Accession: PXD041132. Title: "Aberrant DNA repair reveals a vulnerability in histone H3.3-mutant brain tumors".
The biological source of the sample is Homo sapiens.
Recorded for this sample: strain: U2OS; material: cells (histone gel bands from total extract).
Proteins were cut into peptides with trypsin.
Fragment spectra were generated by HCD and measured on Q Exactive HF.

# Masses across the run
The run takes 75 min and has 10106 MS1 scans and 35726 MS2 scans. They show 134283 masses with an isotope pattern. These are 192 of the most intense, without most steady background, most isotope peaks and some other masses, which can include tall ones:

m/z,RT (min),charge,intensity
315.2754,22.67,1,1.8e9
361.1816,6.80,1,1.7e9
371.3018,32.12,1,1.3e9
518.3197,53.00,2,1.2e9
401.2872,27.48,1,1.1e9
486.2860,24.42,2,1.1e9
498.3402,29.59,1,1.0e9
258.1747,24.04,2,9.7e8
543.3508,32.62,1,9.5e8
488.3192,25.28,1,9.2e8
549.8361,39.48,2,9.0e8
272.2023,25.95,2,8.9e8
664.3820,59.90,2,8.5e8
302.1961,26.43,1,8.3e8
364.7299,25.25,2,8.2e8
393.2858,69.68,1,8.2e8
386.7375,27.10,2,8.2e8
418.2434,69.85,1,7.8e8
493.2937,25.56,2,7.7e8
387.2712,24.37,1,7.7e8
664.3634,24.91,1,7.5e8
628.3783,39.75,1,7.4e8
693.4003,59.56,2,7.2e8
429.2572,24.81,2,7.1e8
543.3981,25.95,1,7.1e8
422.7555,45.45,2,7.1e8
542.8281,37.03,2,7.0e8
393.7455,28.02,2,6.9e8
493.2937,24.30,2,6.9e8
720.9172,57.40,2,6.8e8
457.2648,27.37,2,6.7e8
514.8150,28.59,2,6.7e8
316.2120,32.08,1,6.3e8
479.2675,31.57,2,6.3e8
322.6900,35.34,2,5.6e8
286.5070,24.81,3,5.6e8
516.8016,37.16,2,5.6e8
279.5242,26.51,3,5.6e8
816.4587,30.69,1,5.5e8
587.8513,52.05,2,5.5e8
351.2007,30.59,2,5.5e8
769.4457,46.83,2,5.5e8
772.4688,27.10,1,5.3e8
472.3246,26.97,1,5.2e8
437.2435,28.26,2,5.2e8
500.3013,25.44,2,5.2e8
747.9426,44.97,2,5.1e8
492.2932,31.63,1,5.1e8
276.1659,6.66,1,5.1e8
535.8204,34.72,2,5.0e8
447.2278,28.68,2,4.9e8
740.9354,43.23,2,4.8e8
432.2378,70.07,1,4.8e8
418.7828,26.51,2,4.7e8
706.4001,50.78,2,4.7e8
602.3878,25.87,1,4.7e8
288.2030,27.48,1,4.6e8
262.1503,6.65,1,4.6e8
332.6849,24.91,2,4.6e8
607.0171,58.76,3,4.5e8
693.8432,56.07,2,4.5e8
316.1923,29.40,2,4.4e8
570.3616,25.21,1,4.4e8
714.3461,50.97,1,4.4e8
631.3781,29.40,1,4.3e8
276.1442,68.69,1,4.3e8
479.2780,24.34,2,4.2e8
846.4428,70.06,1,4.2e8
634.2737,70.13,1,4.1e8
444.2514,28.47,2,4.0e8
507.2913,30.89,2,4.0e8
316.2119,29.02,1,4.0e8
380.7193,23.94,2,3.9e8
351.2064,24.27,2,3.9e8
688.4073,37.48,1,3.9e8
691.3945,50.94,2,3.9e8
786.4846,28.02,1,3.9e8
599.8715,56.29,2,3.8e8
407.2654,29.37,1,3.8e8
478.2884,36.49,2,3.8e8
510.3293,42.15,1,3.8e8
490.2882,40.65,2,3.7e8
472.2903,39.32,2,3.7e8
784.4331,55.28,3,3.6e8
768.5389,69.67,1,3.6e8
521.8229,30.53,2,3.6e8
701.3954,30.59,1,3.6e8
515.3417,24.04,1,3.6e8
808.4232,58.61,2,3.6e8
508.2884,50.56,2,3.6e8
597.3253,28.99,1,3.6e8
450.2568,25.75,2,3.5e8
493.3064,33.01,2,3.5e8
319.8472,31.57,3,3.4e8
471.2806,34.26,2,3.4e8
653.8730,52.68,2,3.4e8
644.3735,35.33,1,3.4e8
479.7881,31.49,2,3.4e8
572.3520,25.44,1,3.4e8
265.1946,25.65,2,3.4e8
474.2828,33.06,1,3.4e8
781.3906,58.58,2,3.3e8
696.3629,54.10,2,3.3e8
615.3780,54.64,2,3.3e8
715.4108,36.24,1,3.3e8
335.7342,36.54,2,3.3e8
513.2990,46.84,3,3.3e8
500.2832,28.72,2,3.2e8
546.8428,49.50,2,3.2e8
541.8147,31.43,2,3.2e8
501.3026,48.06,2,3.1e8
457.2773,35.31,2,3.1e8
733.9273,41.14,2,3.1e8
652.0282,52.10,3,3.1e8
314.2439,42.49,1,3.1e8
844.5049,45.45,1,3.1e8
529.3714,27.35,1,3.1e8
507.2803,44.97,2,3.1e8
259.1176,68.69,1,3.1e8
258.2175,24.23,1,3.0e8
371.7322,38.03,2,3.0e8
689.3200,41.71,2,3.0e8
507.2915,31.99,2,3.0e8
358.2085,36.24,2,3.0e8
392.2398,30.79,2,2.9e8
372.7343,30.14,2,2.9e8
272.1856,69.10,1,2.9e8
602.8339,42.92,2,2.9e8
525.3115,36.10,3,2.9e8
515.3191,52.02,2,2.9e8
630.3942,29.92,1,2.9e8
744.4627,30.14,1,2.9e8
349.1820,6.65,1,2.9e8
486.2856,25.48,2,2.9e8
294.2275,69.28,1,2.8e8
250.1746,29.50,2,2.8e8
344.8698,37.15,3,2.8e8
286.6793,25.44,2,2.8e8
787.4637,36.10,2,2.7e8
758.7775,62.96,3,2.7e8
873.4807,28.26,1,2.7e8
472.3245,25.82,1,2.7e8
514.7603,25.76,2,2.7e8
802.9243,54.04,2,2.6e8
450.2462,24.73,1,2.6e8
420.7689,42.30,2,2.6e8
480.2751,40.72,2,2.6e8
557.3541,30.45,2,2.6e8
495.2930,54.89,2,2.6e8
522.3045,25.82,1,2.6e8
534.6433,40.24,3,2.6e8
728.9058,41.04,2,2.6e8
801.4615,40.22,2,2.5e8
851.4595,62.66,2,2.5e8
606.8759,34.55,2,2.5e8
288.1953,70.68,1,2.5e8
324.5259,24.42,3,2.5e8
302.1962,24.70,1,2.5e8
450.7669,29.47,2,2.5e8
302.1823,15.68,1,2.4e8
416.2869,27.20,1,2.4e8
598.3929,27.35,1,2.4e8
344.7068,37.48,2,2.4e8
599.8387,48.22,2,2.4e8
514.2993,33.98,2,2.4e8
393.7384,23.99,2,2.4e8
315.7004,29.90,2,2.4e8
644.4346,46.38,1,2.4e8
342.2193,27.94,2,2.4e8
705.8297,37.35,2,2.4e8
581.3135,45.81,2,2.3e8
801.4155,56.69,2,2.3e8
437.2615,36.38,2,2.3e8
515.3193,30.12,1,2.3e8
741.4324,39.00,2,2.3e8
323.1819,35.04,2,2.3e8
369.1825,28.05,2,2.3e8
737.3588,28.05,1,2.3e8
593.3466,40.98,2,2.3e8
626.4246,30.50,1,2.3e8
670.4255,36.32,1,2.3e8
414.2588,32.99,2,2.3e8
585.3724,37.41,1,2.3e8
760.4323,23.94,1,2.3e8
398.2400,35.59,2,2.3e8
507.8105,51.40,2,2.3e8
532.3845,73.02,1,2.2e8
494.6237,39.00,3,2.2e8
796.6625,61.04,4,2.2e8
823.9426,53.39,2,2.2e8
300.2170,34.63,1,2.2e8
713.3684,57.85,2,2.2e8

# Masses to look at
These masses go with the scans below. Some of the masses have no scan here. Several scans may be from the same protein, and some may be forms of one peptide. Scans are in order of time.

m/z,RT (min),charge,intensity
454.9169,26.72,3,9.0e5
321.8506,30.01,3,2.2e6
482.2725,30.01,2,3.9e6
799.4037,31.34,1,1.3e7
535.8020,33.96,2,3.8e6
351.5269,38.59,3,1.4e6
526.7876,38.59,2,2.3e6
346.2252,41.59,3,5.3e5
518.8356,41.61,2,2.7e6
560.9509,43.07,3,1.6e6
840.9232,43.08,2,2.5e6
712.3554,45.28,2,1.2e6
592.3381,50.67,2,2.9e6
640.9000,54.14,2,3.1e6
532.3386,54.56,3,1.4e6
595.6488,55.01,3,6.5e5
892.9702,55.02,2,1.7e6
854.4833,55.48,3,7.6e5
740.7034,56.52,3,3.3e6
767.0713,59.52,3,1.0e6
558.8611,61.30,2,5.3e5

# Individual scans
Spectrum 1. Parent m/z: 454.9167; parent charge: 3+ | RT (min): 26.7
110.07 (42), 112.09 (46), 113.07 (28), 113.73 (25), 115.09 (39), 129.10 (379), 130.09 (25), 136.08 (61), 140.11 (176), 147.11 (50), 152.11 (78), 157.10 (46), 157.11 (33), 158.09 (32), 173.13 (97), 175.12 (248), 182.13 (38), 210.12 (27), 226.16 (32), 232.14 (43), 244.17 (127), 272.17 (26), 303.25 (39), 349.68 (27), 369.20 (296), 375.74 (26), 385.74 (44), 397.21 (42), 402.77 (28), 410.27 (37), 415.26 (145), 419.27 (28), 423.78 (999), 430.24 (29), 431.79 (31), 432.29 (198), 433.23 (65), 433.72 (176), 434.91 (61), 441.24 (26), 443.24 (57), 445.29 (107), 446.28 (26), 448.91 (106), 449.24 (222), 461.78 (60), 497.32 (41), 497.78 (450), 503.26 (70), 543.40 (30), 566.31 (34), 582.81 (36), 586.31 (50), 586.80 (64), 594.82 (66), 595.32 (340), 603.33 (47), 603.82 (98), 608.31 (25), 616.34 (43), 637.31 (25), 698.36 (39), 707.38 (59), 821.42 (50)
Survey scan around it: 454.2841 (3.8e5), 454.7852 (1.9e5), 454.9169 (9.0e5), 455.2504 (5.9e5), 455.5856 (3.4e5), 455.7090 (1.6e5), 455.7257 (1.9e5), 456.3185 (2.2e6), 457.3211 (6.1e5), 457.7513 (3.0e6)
Interpretation: GVK[Propionyl]RPREDHGR [85%]
Peak identities:
110.07  imm H
112.09  imm R-NH3
129.10  a2
157.10  b2
157.11  y1-H2O
158.09  y1-NH3
175.12  y1
232.14  y2
369.20  y3
375.74  b6++
433.72  y7++
448.91  prec-H2O+++
449.24  prec-NH3+++
497.32  b4
497.78  b8++
503.26  y8-NH3++
566.31  b9++
586.31  b10-NH3++
594.82  b10++
595.32  y9-NH3++
603.82  y9++

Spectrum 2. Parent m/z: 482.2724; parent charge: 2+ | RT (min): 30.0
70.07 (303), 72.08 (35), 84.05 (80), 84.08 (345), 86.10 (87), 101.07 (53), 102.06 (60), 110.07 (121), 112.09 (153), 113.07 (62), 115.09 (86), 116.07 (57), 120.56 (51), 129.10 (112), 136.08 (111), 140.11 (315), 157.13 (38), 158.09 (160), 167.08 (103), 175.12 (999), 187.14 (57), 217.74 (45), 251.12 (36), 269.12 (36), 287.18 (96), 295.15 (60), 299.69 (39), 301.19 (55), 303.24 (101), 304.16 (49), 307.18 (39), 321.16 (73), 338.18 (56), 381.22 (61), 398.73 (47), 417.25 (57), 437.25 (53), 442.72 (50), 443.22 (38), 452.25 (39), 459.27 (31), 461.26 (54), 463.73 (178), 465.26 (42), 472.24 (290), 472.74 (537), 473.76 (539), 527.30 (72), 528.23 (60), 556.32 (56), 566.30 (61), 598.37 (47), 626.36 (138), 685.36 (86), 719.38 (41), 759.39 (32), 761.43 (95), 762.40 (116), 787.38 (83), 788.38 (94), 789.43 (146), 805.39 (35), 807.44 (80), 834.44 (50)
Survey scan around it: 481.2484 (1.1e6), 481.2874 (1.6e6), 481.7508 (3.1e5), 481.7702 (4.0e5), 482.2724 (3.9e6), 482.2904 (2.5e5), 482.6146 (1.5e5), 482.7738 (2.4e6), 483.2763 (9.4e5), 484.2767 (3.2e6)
Interpretation: RLQEVYR [95%]
Peak identities:
72.08  imm V
84.05  imm E-H2O
86.10  imm L/I
101.07  imm Q
102.06  imm E
112.09  imm R-NH3
136.08  imm Y
158.09  y1-NH3
175.12  y1
321.16  y2-NH3
338.18  y2
381.22  b3-NH3
437.25  y3
473.76  prec-NH3++
527.30  b4
566.30  y4
598.37  a5
626.36  b5
761.43  a6
789.43  b6
807.44  y6

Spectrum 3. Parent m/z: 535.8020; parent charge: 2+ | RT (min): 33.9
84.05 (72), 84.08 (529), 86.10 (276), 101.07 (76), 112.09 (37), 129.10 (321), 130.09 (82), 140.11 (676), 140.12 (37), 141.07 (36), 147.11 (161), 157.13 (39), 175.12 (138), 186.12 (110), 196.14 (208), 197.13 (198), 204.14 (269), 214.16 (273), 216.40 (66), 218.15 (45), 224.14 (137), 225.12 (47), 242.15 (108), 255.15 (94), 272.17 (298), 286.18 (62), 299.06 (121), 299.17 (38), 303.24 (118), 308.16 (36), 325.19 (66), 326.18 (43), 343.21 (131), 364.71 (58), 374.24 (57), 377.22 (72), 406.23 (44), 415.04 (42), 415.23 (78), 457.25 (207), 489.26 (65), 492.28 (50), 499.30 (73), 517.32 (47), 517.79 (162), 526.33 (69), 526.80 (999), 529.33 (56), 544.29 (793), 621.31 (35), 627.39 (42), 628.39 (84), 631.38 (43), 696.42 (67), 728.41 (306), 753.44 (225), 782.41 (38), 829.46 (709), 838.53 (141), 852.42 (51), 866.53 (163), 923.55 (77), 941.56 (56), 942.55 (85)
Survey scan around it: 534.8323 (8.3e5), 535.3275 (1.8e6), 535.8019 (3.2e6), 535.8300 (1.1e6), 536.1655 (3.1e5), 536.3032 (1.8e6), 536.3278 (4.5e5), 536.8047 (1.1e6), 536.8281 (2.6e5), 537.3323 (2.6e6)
Interpretation: QLTK[Propionyl]SNAPR [90%]
Peak identities:
84.05  imm Q-NH3
86.10  imm L/I
101.07  a1
112.09  imm R-NH3
175.12  y1
214.16  a2
224.14  b2-H2O
225.12  b2-NH3
242.15  b2
255.15  y2-NH3
272.17  y2
286.18  internal-TK[Propionyl]
325.19  b3-H2O
326.18  b3-NH3
343.21  y3
364.71  y6++
406.23  y7-H2O++
415.23  y7++
457.25  y4
526.80  prec-H2O++
544.29  y5
782.41  b7-NH3
829.46  y7

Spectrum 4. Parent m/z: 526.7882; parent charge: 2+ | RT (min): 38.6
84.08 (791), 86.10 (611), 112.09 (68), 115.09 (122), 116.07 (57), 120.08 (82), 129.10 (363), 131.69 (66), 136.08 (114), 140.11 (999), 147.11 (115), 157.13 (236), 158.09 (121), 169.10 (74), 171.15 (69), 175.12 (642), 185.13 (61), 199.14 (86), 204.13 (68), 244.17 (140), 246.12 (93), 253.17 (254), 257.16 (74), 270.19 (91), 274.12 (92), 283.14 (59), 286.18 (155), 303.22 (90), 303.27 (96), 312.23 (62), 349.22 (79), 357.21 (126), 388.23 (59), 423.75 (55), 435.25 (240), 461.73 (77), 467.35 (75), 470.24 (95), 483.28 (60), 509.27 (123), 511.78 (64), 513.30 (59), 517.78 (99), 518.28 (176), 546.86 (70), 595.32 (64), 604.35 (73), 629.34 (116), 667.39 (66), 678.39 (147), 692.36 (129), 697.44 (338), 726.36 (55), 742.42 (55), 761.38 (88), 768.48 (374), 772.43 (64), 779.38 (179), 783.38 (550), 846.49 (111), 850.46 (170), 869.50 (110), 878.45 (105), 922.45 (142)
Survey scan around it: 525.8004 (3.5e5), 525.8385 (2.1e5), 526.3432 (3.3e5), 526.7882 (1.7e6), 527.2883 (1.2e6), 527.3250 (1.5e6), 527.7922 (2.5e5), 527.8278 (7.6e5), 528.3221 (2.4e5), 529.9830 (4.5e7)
Interpretation: IRGMAYSVR [99%]
Peak identities:
86.10  imm L/I
112.09  imm R-NH3
136.08  imm Y
158.09  y1-NH3
175.12  y1
253.17  b2-NH3
257.16  y2-NH3
270.19  b2
461.73  y8-NH3++
470.24  y8++
517.78  prec-H2O++
518.28  prec-NH3++
595.32  y5
692.36  b6
726.36  y6
761.38  b7-H2O
779.38  b7
783.38  y7
850.46  a8
878.45  b8
922.45  y8-NH3

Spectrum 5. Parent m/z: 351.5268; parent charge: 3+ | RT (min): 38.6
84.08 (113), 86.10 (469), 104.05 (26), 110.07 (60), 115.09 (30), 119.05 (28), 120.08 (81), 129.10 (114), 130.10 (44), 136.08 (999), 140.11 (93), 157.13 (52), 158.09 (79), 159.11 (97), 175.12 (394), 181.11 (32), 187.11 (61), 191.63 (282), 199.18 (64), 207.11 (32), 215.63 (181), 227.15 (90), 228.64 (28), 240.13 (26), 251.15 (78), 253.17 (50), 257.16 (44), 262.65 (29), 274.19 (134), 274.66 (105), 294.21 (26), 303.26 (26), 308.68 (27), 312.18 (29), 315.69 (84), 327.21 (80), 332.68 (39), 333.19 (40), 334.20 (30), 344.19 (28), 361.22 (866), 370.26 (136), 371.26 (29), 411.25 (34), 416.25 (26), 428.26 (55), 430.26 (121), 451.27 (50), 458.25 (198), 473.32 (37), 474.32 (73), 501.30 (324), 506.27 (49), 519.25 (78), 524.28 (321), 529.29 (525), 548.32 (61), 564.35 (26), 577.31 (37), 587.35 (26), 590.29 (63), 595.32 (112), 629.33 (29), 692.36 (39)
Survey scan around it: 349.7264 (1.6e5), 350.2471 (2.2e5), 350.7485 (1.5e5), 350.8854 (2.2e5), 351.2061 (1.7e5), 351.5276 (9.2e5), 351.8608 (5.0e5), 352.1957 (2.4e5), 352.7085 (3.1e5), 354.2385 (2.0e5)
The same neutral mass as scan 4, at another charge and at about the same time. The peaks in common include that scan's b6, y1 and y5.
Interpretation: IRGMAYSVR [99%]
Peak identities:
86.10  imm L/I
104.05  imm M
136.08  imm Y
158.09  y1-NH3
159.11  internal-SV-CO
175.12  y1
181.11  y3++
187.11  internal-SV
253.17  b2-NH3
257.16  y2-NH3
262.65  y4++
274.19  y2
327.21  b3
344.19  y3-NH3
361.22  y3
430.26  a4
458.25  b4
501.30  a5
506.27  y4-H2O
524.28  y4
529.29  b5
577.31  y5-H2O
595.32  y5
692.36  b6

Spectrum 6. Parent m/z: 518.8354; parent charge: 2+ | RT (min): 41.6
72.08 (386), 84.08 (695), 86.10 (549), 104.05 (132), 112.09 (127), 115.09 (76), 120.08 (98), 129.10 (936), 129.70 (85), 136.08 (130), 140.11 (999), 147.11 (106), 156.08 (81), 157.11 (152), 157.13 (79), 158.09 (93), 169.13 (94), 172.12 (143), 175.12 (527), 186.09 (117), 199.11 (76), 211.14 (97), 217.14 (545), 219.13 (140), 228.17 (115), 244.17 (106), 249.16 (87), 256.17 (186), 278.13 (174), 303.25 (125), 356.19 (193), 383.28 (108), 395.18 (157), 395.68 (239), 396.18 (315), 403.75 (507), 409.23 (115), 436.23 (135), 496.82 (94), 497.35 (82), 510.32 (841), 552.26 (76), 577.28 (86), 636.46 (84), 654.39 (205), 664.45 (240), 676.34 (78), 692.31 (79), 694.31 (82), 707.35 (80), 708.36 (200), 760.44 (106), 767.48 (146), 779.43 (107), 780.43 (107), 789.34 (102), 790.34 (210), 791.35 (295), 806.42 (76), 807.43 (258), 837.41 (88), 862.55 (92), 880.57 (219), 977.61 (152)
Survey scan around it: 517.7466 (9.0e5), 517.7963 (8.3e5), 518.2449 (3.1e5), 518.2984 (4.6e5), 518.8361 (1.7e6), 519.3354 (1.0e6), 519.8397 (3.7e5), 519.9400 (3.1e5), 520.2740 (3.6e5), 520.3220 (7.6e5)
Interpretation: RILPK[Propionyl]PTR [90%]
Peak identities:
86.10  imm L/I
112.09  imm R-NH3
157.11  y1-H2O
158.09  y1-NH3
175.12  y1
356.19  y3-NH3
383.28  b3
510.32  prec-NH3++
636.46  a5
654.39  y5
664.45  b5
767.48  y6
862.55  b7
880.57  y7

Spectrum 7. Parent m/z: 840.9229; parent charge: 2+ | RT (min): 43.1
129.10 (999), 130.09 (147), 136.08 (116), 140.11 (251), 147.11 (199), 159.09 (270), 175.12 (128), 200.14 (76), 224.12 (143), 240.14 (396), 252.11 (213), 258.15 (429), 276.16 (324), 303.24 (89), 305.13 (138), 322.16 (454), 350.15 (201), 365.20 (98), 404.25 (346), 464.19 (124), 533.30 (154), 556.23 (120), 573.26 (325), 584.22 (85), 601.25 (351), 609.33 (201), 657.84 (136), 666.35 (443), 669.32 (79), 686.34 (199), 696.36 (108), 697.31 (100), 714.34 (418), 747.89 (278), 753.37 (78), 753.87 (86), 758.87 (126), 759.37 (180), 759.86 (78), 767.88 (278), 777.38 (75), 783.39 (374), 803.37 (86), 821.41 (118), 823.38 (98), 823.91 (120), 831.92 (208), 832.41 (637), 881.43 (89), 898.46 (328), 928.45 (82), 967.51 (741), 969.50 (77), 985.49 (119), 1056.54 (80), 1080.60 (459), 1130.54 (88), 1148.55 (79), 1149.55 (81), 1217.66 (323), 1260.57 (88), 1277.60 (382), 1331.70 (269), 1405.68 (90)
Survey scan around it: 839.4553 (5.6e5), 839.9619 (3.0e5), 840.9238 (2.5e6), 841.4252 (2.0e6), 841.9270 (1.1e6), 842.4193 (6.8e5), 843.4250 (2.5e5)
Interpretation: WYNHIK[Propionyl]SYEKEK [90%]
Peak identities:
129.10  y1-H2O
130.09  y1-NH3
136.08  imm Y
147.11  y1
159.09  imm W
224.12  internal-NH-CO
252.11  internal-NH
258.15  y2-H2O
276.16  y2
322.16  a2
350.15  b2
365.20  internal-NHI
404.25  y3
464.19  b3
533.30  y4
573.26  a4
584.22  b4-NH3
601.25  b4
609.33  y9++
657.84  y10-NH3++
666.35  y10++
686.34  a5
696.36  y5
697.31  b5-NH3
714.34  b5
747.89  y11++
758.87  b11-H2O++
759.37  b11-NH3++
767.88  b11++
783.39  y6
831.92  prec-H2O++
832.41  prec-NH3++
881.43  b6-NH3
898.46  b6
967.51  y7
985.49  b7
1080.60  y8
1130.54  b8-H2O
1148.55  b8
1149.55  b8 isotope
1217.66  y9
1260.57  b9-NH3
1277.60  b9
1331.70  y10
1405.68  b10

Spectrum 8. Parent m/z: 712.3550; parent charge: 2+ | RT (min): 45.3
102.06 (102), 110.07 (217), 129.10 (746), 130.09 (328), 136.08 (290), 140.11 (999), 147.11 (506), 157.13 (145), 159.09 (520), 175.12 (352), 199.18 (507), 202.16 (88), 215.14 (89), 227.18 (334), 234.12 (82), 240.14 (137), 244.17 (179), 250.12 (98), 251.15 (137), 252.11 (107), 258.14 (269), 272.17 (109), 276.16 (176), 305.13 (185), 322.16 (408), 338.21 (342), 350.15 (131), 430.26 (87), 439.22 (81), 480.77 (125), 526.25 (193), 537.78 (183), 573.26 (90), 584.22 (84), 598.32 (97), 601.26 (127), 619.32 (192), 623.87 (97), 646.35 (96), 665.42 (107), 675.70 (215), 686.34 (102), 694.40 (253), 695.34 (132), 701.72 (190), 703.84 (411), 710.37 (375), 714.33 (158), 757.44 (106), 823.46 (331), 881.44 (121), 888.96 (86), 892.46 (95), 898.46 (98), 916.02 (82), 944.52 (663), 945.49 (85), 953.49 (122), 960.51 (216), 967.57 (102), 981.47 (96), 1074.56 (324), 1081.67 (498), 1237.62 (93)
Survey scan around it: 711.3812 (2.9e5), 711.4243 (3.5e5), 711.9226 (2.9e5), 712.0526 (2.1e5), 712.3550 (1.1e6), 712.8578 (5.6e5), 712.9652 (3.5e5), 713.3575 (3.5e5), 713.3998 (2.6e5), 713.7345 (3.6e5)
Compared with scan 7, the neutral mass is about 257.14 Da lighter. Recurring here: scan 7's b2, b4, b5, b6, y1 and y2. Moved by the same mass: scan 7's y5 to 439.22 (y3 here), y6 to 526.25 (y4 here), y7 to 710.37 (y5 here), y8 to 823.46 (y6 here), y9 to 960.51 (y7 here).
Interpretation: WYNHIK[Propionyl]SYEK [90%]
Peak identities:
102.06  imm E
110.07  imm H
129.10  y1-H2O
130.09  y1-NH3
136.08  imm Y
147.11  y1
159.09  imm W
251.15  internal-HI
252.11  internal-NH
258.14  y2-H2O
276.16  y2
322.16  a2
350.15  b2
439.22  y3
480.77  y7++
526.25  y4
537.78  y8++
573.26  a4
584.22  b4-NH3
601.26  b4
619.32  y9++
686.34  a5
703.84  prec-NH3++
710.37  y5
714.33  b5
823.46  y6
881.44  b6-NH3
898.46  b6
960.51  y7
1074.56  y8
1237.62  y9

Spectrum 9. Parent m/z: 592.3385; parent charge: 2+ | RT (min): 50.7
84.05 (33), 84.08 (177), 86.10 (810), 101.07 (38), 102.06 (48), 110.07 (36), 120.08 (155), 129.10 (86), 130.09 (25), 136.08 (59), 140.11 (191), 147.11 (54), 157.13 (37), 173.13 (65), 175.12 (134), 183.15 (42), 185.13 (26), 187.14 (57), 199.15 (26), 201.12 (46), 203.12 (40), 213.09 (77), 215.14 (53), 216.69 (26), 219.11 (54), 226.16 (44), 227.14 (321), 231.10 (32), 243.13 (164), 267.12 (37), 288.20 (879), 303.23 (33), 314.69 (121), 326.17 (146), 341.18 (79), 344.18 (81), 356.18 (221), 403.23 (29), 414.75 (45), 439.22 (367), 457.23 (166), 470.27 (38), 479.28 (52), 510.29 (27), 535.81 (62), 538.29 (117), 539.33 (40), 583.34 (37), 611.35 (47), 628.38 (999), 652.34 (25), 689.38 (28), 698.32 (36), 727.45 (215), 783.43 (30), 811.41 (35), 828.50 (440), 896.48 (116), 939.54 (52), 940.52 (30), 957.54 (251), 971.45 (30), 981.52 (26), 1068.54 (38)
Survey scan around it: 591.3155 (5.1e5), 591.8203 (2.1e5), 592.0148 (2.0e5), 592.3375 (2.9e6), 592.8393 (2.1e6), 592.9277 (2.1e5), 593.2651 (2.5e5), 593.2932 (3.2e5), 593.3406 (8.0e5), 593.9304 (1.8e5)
Interpretation: [Acetyl]-ALETVPKDLR [99%]
Peak identities:
84.05  imm E-H2O
84.08  imm K-NH3
86.10  imm L/I
102.06  imm E
173.13  internal-TV-CO
175.12  y1
199.15  a2
201.12  internal-TV
213.09  internal-ET-H2O
215.14  internal-LE-CO
226.16  internal-PK
227.14  b2
231.10  internal-ET
243.13  internal-LE
288.20  y2
314.69  y5++
326.17  internal-LET-H2O
341.18  internal-PKD
344.18  internal-LET
356.18  b3
403.23  y3
414.75  y7++
439.22  b4-H2O
457.23  b4
470.27  y8-H2O++
479.28  y8++
535.81  y9++
538.29  b5-H2O
583.34  prec-H2O++
611.35  y5-NH3
628.38  y5
727.45  y6
828.50  y7
896.48  b8
939.54  y8-H2O
957.54  y8

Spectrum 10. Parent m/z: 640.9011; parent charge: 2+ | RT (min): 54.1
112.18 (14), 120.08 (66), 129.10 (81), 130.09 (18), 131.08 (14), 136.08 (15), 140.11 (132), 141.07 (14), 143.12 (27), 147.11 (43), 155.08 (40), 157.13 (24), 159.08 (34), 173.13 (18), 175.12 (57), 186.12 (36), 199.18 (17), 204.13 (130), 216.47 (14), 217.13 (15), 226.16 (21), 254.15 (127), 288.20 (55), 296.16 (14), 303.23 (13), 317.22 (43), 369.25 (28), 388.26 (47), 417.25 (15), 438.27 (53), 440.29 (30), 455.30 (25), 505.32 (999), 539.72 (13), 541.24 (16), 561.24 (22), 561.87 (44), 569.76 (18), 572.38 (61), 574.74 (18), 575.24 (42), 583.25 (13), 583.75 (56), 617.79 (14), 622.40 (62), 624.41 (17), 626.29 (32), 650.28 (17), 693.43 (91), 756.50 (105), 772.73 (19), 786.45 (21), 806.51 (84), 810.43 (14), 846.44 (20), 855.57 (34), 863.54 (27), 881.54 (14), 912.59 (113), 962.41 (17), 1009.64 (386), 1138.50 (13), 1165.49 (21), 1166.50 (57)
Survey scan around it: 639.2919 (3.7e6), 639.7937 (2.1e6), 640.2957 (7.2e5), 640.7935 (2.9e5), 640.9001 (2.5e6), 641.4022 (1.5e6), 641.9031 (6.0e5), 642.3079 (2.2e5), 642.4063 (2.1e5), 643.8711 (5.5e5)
Interpretation: ASLPGVK[Propionyl]K[Propionyl]ALGK [90%]
Peak identities:
129.10  y1-H2O
130.09  y1-NH3
131.08  a2
141.07  b2-H2O
147.11  y1
155.08  internal-PG
159.08  b2
186.12  y2-H2O
204.13  y2
254.15  b3-H2O
317.22  y3
369.25  internal-K[Propionyl]K[Propionyl]
388.26  y4
438.27  b8-H2O++
440.29  internal-K[Propionyl]K[Propionyl]A
505.32  y9++
561.87  y10++
572.38  y5
622.40  internal-PGVK[Propionyl]K[Propionyl]
693.43  internal-PGVK[Propionyl]K[Propionyl]A
756.50  y6
855.57  y7
912.59  y8
1009.64  y9

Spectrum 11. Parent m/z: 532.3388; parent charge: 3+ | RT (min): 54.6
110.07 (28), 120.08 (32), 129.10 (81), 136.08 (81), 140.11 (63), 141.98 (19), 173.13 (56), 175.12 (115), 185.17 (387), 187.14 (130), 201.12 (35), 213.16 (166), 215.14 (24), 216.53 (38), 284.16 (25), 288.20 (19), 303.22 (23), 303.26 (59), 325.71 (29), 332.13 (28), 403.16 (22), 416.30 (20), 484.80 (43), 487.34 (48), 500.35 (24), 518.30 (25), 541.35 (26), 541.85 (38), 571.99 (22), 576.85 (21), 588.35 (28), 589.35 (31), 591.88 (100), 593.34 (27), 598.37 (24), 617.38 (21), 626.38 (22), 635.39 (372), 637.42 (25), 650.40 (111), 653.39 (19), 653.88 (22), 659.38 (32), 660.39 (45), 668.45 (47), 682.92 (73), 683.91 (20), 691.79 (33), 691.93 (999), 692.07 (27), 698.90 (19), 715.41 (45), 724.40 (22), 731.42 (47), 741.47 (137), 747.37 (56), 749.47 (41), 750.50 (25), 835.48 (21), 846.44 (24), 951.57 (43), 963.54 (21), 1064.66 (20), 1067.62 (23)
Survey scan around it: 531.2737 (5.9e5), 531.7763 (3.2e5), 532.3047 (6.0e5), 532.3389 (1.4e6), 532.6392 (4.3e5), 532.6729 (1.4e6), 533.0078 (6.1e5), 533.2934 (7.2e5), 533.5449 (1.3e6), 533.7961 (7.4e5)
Interpretation: LVLSTLSGRPVK[Propionyl]IR [60%]
Peak identities:
173.13  internal-LS-CO
175.12  y1
185.17  a2
187.14  internal-TL-CO
201.12  internal-LS
213.16  b2
215.14  internal-TL
288.20  y2
484.80  y8++
541.35  y9++
591.88  y10++
626.38  y11-H2O++
635.39  y11++
668.45  y5
682.92  y12-H2O++
691.93  y12++
741.47  y13++
951.57  y8-NH3
1064.66  y9-NH3

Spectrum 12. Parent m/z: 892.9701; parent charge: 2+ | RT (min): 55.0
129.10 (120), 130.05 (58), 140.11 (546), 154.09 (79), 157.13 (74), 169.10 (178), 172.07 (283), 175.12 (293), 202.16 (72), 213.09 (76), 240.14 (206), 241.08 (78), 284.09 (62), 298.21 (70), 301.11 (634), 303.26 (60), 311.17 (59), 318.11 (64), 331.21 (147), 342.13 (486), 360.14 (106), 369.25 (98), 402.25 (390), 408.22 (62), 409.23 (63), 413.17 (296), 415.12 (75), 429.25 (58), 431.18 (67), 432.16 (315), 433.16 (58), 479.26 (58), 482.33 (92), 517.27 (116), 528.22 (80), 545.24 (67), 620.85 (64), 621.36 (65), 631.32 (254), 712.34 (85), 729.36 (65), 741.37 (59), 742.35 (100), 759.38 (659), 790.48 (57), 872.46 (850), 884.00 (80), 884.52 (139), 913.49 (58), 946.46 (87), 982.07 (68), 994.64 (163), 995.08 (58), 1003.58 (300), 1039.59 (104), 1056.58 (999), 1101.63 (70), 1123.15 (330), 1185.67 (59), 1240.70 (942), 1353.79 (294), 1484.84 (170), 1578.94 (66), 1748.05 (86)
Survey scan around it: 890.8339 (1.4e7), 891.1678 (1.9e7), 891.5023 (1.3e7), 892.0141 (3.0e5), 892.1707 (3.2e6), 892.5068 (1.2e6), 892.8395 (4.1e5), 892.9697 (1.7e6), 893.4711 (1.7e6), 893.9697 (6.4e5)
Interpretation: NGEMIK[Propionyl]K[Propionyl]IQNDAGVR [90%]
Peak identities:
172.07  b2
175.12  y1
284.09  b3-NH3
298.21  internal-IK[Propionyl]
301.11  b3
318.11  internal-GEM
331.21  y3
369.25  internal-K[Propionyl]K[Propionyl]
402.25  y4
429.25  internal-MIK[Propionyl]
432.16  b4
482.33  internal-IK[Propionyl]K[Propionyl]
517.27  y5
528.22  b5-NH3
545.24  b5
620.85  y10++
621.36  y10++ isotope
631.32  y6
712.34  b6-NH3
729.36  b6
741.37  y7-H2O
742.35  y7-NH3
759.38  y7
872.46  y8
913.49  b7
1056.58  y9
1240.70  y10
1353.79  y11
1484.84  y12

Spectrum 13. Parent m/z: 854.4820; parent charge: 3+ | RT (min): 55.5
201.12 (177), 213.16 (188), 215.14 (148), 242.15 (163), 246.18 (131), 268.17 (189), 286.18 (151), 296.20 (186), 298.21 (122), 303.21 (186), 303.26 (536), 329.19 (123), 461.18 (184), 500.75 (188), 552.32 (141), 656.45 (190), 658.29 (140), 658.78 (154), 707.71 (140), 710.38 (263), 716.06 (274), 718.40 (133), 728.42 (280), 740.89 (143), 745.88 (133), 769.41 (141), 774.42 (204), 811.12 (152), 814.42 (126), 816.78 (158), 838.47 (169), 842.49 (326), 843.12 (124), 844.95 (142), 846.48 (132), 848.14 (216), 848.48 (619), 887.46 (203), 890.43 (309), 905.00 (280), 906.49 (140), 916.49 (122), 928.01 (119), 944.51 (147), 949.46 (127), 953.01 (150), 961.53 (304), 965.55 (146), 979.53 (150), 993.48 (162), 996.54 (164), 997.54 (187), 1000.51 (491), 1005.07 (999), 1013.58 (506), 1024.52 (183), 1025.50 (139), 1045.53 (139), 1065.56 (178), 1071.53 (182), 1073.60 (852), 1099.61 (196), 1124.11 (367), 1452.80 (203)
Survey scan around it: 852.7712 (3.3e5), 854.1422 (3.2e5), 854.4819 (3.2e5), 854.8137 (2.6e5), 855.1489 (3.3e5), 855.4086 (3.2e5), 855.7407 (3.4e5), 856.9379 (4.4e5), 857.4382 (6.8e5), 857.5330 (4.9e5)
Interpretation: ISLTHSLTRVPINDGNGEAILK[Propionyl]R isolated at M+1 [40%]
Peak identities:
201.12  b2
296.20  b3-H2O
298.21  internal-AIL
552.32  b5
656.45  y5
774.42  b14++
848.14  prec-H2O+++
848.48  prec-NH3+++
905.00  y16++
953.01  y17-NH3++
961.53  y17++
996.54  y9-NH3
1005.07  y18++
1013.58  y9
1073.60  y19++
1124.11  y20++
1452.80  y13

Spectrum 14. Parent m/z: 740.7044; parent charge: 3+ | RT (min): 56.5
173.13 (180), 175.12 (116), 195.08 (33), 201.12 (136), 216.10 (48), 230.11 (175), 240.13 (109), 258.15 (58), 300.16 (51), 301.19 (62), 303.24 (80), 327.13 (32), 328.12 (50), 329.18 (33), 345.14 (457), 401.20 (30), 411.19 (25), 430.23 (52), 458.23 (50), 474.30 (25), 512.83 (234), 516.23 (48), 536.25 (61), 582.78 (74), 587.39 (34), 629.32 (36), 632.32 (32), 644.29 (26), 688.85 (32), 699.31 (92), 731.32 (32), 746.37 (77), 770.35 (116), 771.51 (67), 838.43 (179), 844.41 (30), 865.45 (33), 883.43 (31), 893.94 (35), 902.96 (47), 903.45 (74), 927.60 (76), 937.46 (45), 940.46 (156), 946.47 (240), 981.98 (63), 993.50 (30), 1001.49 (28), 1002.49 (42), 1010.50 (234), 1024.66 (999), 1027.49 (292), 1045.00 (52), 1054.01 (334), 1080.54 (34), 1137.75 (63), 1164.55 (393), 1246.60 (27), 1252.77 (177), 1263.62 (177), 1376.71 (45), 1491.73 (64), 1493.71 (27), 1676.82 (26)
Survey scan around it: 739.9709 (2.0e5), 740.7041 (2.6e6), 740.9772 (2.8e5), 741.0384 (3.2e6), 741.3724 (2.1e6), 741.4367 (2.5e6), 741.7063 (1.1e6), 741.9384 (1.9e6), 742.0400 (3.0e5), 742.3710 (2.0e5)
Interpretation: ISGASEK[Propionyl]DIVHSGLAYTMER [90%]
Peak identities:
173.13  a2
175.12  y1
201.12  b2
216.10  internal-SGA
240.13  b3-H2O
258.15  b3
300.16  internal-K[Propionyl]D
301.19  a4
329.18  b4
345.14  internal-GASE
401.20  internal-SEK[Propionyl]
516.23  internal-SEK[Propionyl]D
536.25  y4
582.78  y10++
632.32  y11++
688.85  y12++
699.31  y5
746.37  y13++
770.35  y6
838.43  y14++
844.41  b8
883.43  y7
893.94  y15-H2O++
902.96  y15++
903.45  y15++ isotope
937.46  y16-H2O++
940.46  y8
946.47  y16++
981.98  y17++
1001.49  y18-H2O++
1010.50  y18++
1027.49  y9
1045.00  y19-H2O++
1054.01  y19++
1164.55  y10
1246.60  y11-NH3
1263.62  y11
1376.71  y12
1491.73  y13

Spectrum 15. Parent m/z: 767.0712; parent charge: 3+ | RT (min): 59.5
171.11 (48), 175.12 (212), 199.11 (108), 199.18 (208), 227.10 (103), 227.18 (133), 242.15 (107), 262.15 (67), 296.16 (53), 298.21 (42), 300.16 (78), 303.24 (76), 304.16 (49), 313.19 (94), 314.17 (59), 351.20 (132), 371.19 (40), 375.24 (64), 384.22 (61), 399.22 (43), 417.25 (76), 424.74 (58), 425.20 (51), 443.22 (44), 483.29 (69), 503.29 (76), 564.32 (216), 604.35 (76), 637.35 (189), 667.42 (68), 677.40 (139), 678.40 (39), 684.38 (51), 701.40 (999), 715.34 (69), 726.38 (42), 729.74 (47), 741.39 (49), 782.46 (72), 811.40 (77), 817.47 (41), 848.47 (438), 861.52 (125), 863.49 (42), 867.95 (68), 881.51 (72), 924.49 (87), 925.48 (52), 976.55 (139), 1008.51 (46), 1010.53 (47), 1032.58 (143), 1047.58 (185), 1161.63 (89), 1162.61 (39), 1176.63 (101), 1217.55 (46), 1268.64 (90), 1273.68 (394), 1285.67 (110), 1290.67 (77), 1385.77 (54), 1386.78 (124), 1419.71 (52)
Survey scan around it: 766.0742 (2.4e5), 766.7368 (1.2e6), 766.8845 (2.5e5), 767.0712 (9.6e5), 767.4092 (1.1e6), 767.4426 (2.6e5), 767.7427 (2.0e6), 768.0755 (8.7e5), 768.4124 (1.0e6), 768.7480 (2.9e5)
Interpretation: IIAEGANGPTTPEADK[Propionyl]IFLER isolated at M+1 [90%]
Peak identities:
175.12  y1
199.18  a2
227.18  b2
296.16  internal-IAE-H2O
298.21  b3
300.16  internal-PTT
304.16  y2
314.17  internal-IAE
371.19  internal-ADK[Propionyl]
417.25  y3
564.32  y4
637.35  y10++
677.40  y5
726.38  b8
861.52  y6
867.95  b17++
924.49  b10
976.55  y7
1008.51  b11-NH3
1047.58  y8
1176.63  y9
1273.68  y10

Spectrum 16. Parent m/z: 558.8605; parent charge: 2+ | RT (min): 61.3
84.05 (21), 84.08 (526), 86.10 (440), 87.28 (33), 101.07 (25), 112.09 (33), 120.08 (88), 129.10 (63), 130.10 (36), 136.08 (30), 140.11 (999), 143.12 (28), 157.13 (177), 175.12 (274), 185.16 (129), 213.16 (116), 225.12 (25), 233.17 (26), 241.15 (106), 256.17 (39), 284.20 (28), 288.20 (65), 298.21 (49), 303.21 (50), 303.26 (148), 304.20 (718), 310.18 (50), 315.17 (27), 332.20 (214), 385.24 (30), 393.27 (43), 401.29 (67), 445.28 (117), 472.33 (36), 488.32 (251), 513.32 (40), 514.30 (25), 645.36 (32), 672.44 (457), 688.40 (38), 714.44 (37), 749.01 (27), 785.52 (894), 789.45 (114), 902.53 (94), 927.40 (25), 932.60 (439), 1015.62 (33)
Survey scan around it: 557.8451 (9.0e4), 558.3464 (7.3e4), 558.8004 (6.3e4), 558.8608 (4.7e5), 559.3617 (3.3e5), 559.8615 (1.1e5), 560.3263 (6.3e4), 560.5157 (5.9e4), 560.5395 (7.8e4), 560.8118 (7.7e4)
Interpretation: K[Propionyl]FLK[Propionyl]SLIR [90%]
Peak identities:
86.10  imm L/I
112.09  imm R-NH3
120.08  imm F
157.13  a1
175.12  y1
288.20  y2
298.21  internal-LK[Propionyl]
304.20  a2
315.17  b2-NH3
332.20  b2
385.24  internal-LK[Propionyl]S
393.27  y6++
401.29  y3
445.28  b3
488.32  y4
672.44  y5
785.52  y6
932.60  y7

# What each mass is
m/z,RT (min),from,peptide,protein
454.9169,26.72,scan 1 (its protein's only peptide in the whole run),GVK[Propionyl]RPREDHGR,HNRNPU (rests on one peptide)
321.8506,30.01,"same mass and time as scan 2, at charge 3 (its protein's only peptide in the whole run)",RLQEVYR,CCDC187 (rests on one peptide)
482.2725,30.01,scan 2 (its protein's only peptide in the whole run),RLQEVYR,CCDC187 (rests on one peptide)
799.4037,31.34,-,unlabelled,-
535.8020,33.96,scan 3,QLTK[Propionyl]SNAPR,GLUD1 (or a close relative)
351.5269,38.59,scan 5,IRGMAYSVR,RCL1
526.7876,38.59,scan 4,IRGMAYSVR,RCL1
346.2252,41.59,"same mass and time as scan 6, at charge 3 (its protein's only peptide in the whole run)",RILPK[Propionyl]PTR,RPS7 (rests on one peptide)
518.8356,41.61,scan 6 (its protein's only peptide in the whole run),RILPK[Propionyl]PTR,RPS7 (rests on one peptide)
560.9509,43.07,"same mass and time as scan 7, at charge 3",WYNHIK[Propionyl]SYEKEK,EEF1B2
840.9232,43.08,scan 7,WYNHIK[Propionyl]SYEKEK,EEF1B2
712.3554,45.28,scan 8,WYNHIK[Propionyl]SYEK,EEF1B2
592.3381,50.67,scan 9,[Acetyl]-ALETVPKDLR,SUPT4H1
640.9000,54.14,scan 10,ASLPGVK[Propionyl]K[Propionyl]ALGK,EEF1B2
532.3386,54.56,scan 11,LVLSTLSGRPVK[Propionyl]IR (uncertain),"RCL1, if the peptide is right"
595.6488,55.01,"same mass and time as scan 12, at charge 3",NGEMIK[Propionyl]K[Propionyl]IQNDAGVR,FUBP1 (or a close relative)
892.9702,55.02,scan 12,NGEMIK[Propionyl]K[Propionyl]IQNDAGVR,FUBP1 (or a close relative)
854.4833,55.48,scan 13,ISLTHSLTRVPINDGNGEAILK[Propionyl]R isolated at M+1 (only a guess),"C3 of Bos taurus, a contaminant, if the peptide is right"
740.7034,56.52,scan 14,ISGASEK[Propionyl]DIVHSGLAYTMER,GLUD1
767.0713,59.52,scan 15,IIAEGANGPTTPEADK[Propionyl]IFLER isolated at M+1,GLUD1 (or a close relative)
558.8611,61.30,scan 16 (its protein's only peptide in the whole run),K[Propionyl]FLK[Propionyl]SLIR,FAM118A (rests on one peptide)

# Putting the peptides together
- Scans 3, 14 and 15: 3 peptides of Glutamate dehydrogenase 1, mitochondrial (GLUD1, P00367). These scans cover residues 387-395, 400-420 and 497-516 of its 558 residues. 2 of the peptides could also come from a close relative.
- Scans 7, 8 and 10: 3 peptides of Elongation factor 1-beta (EEF1B2, P24534). These scans cover residues 55-78 of its 225 residues.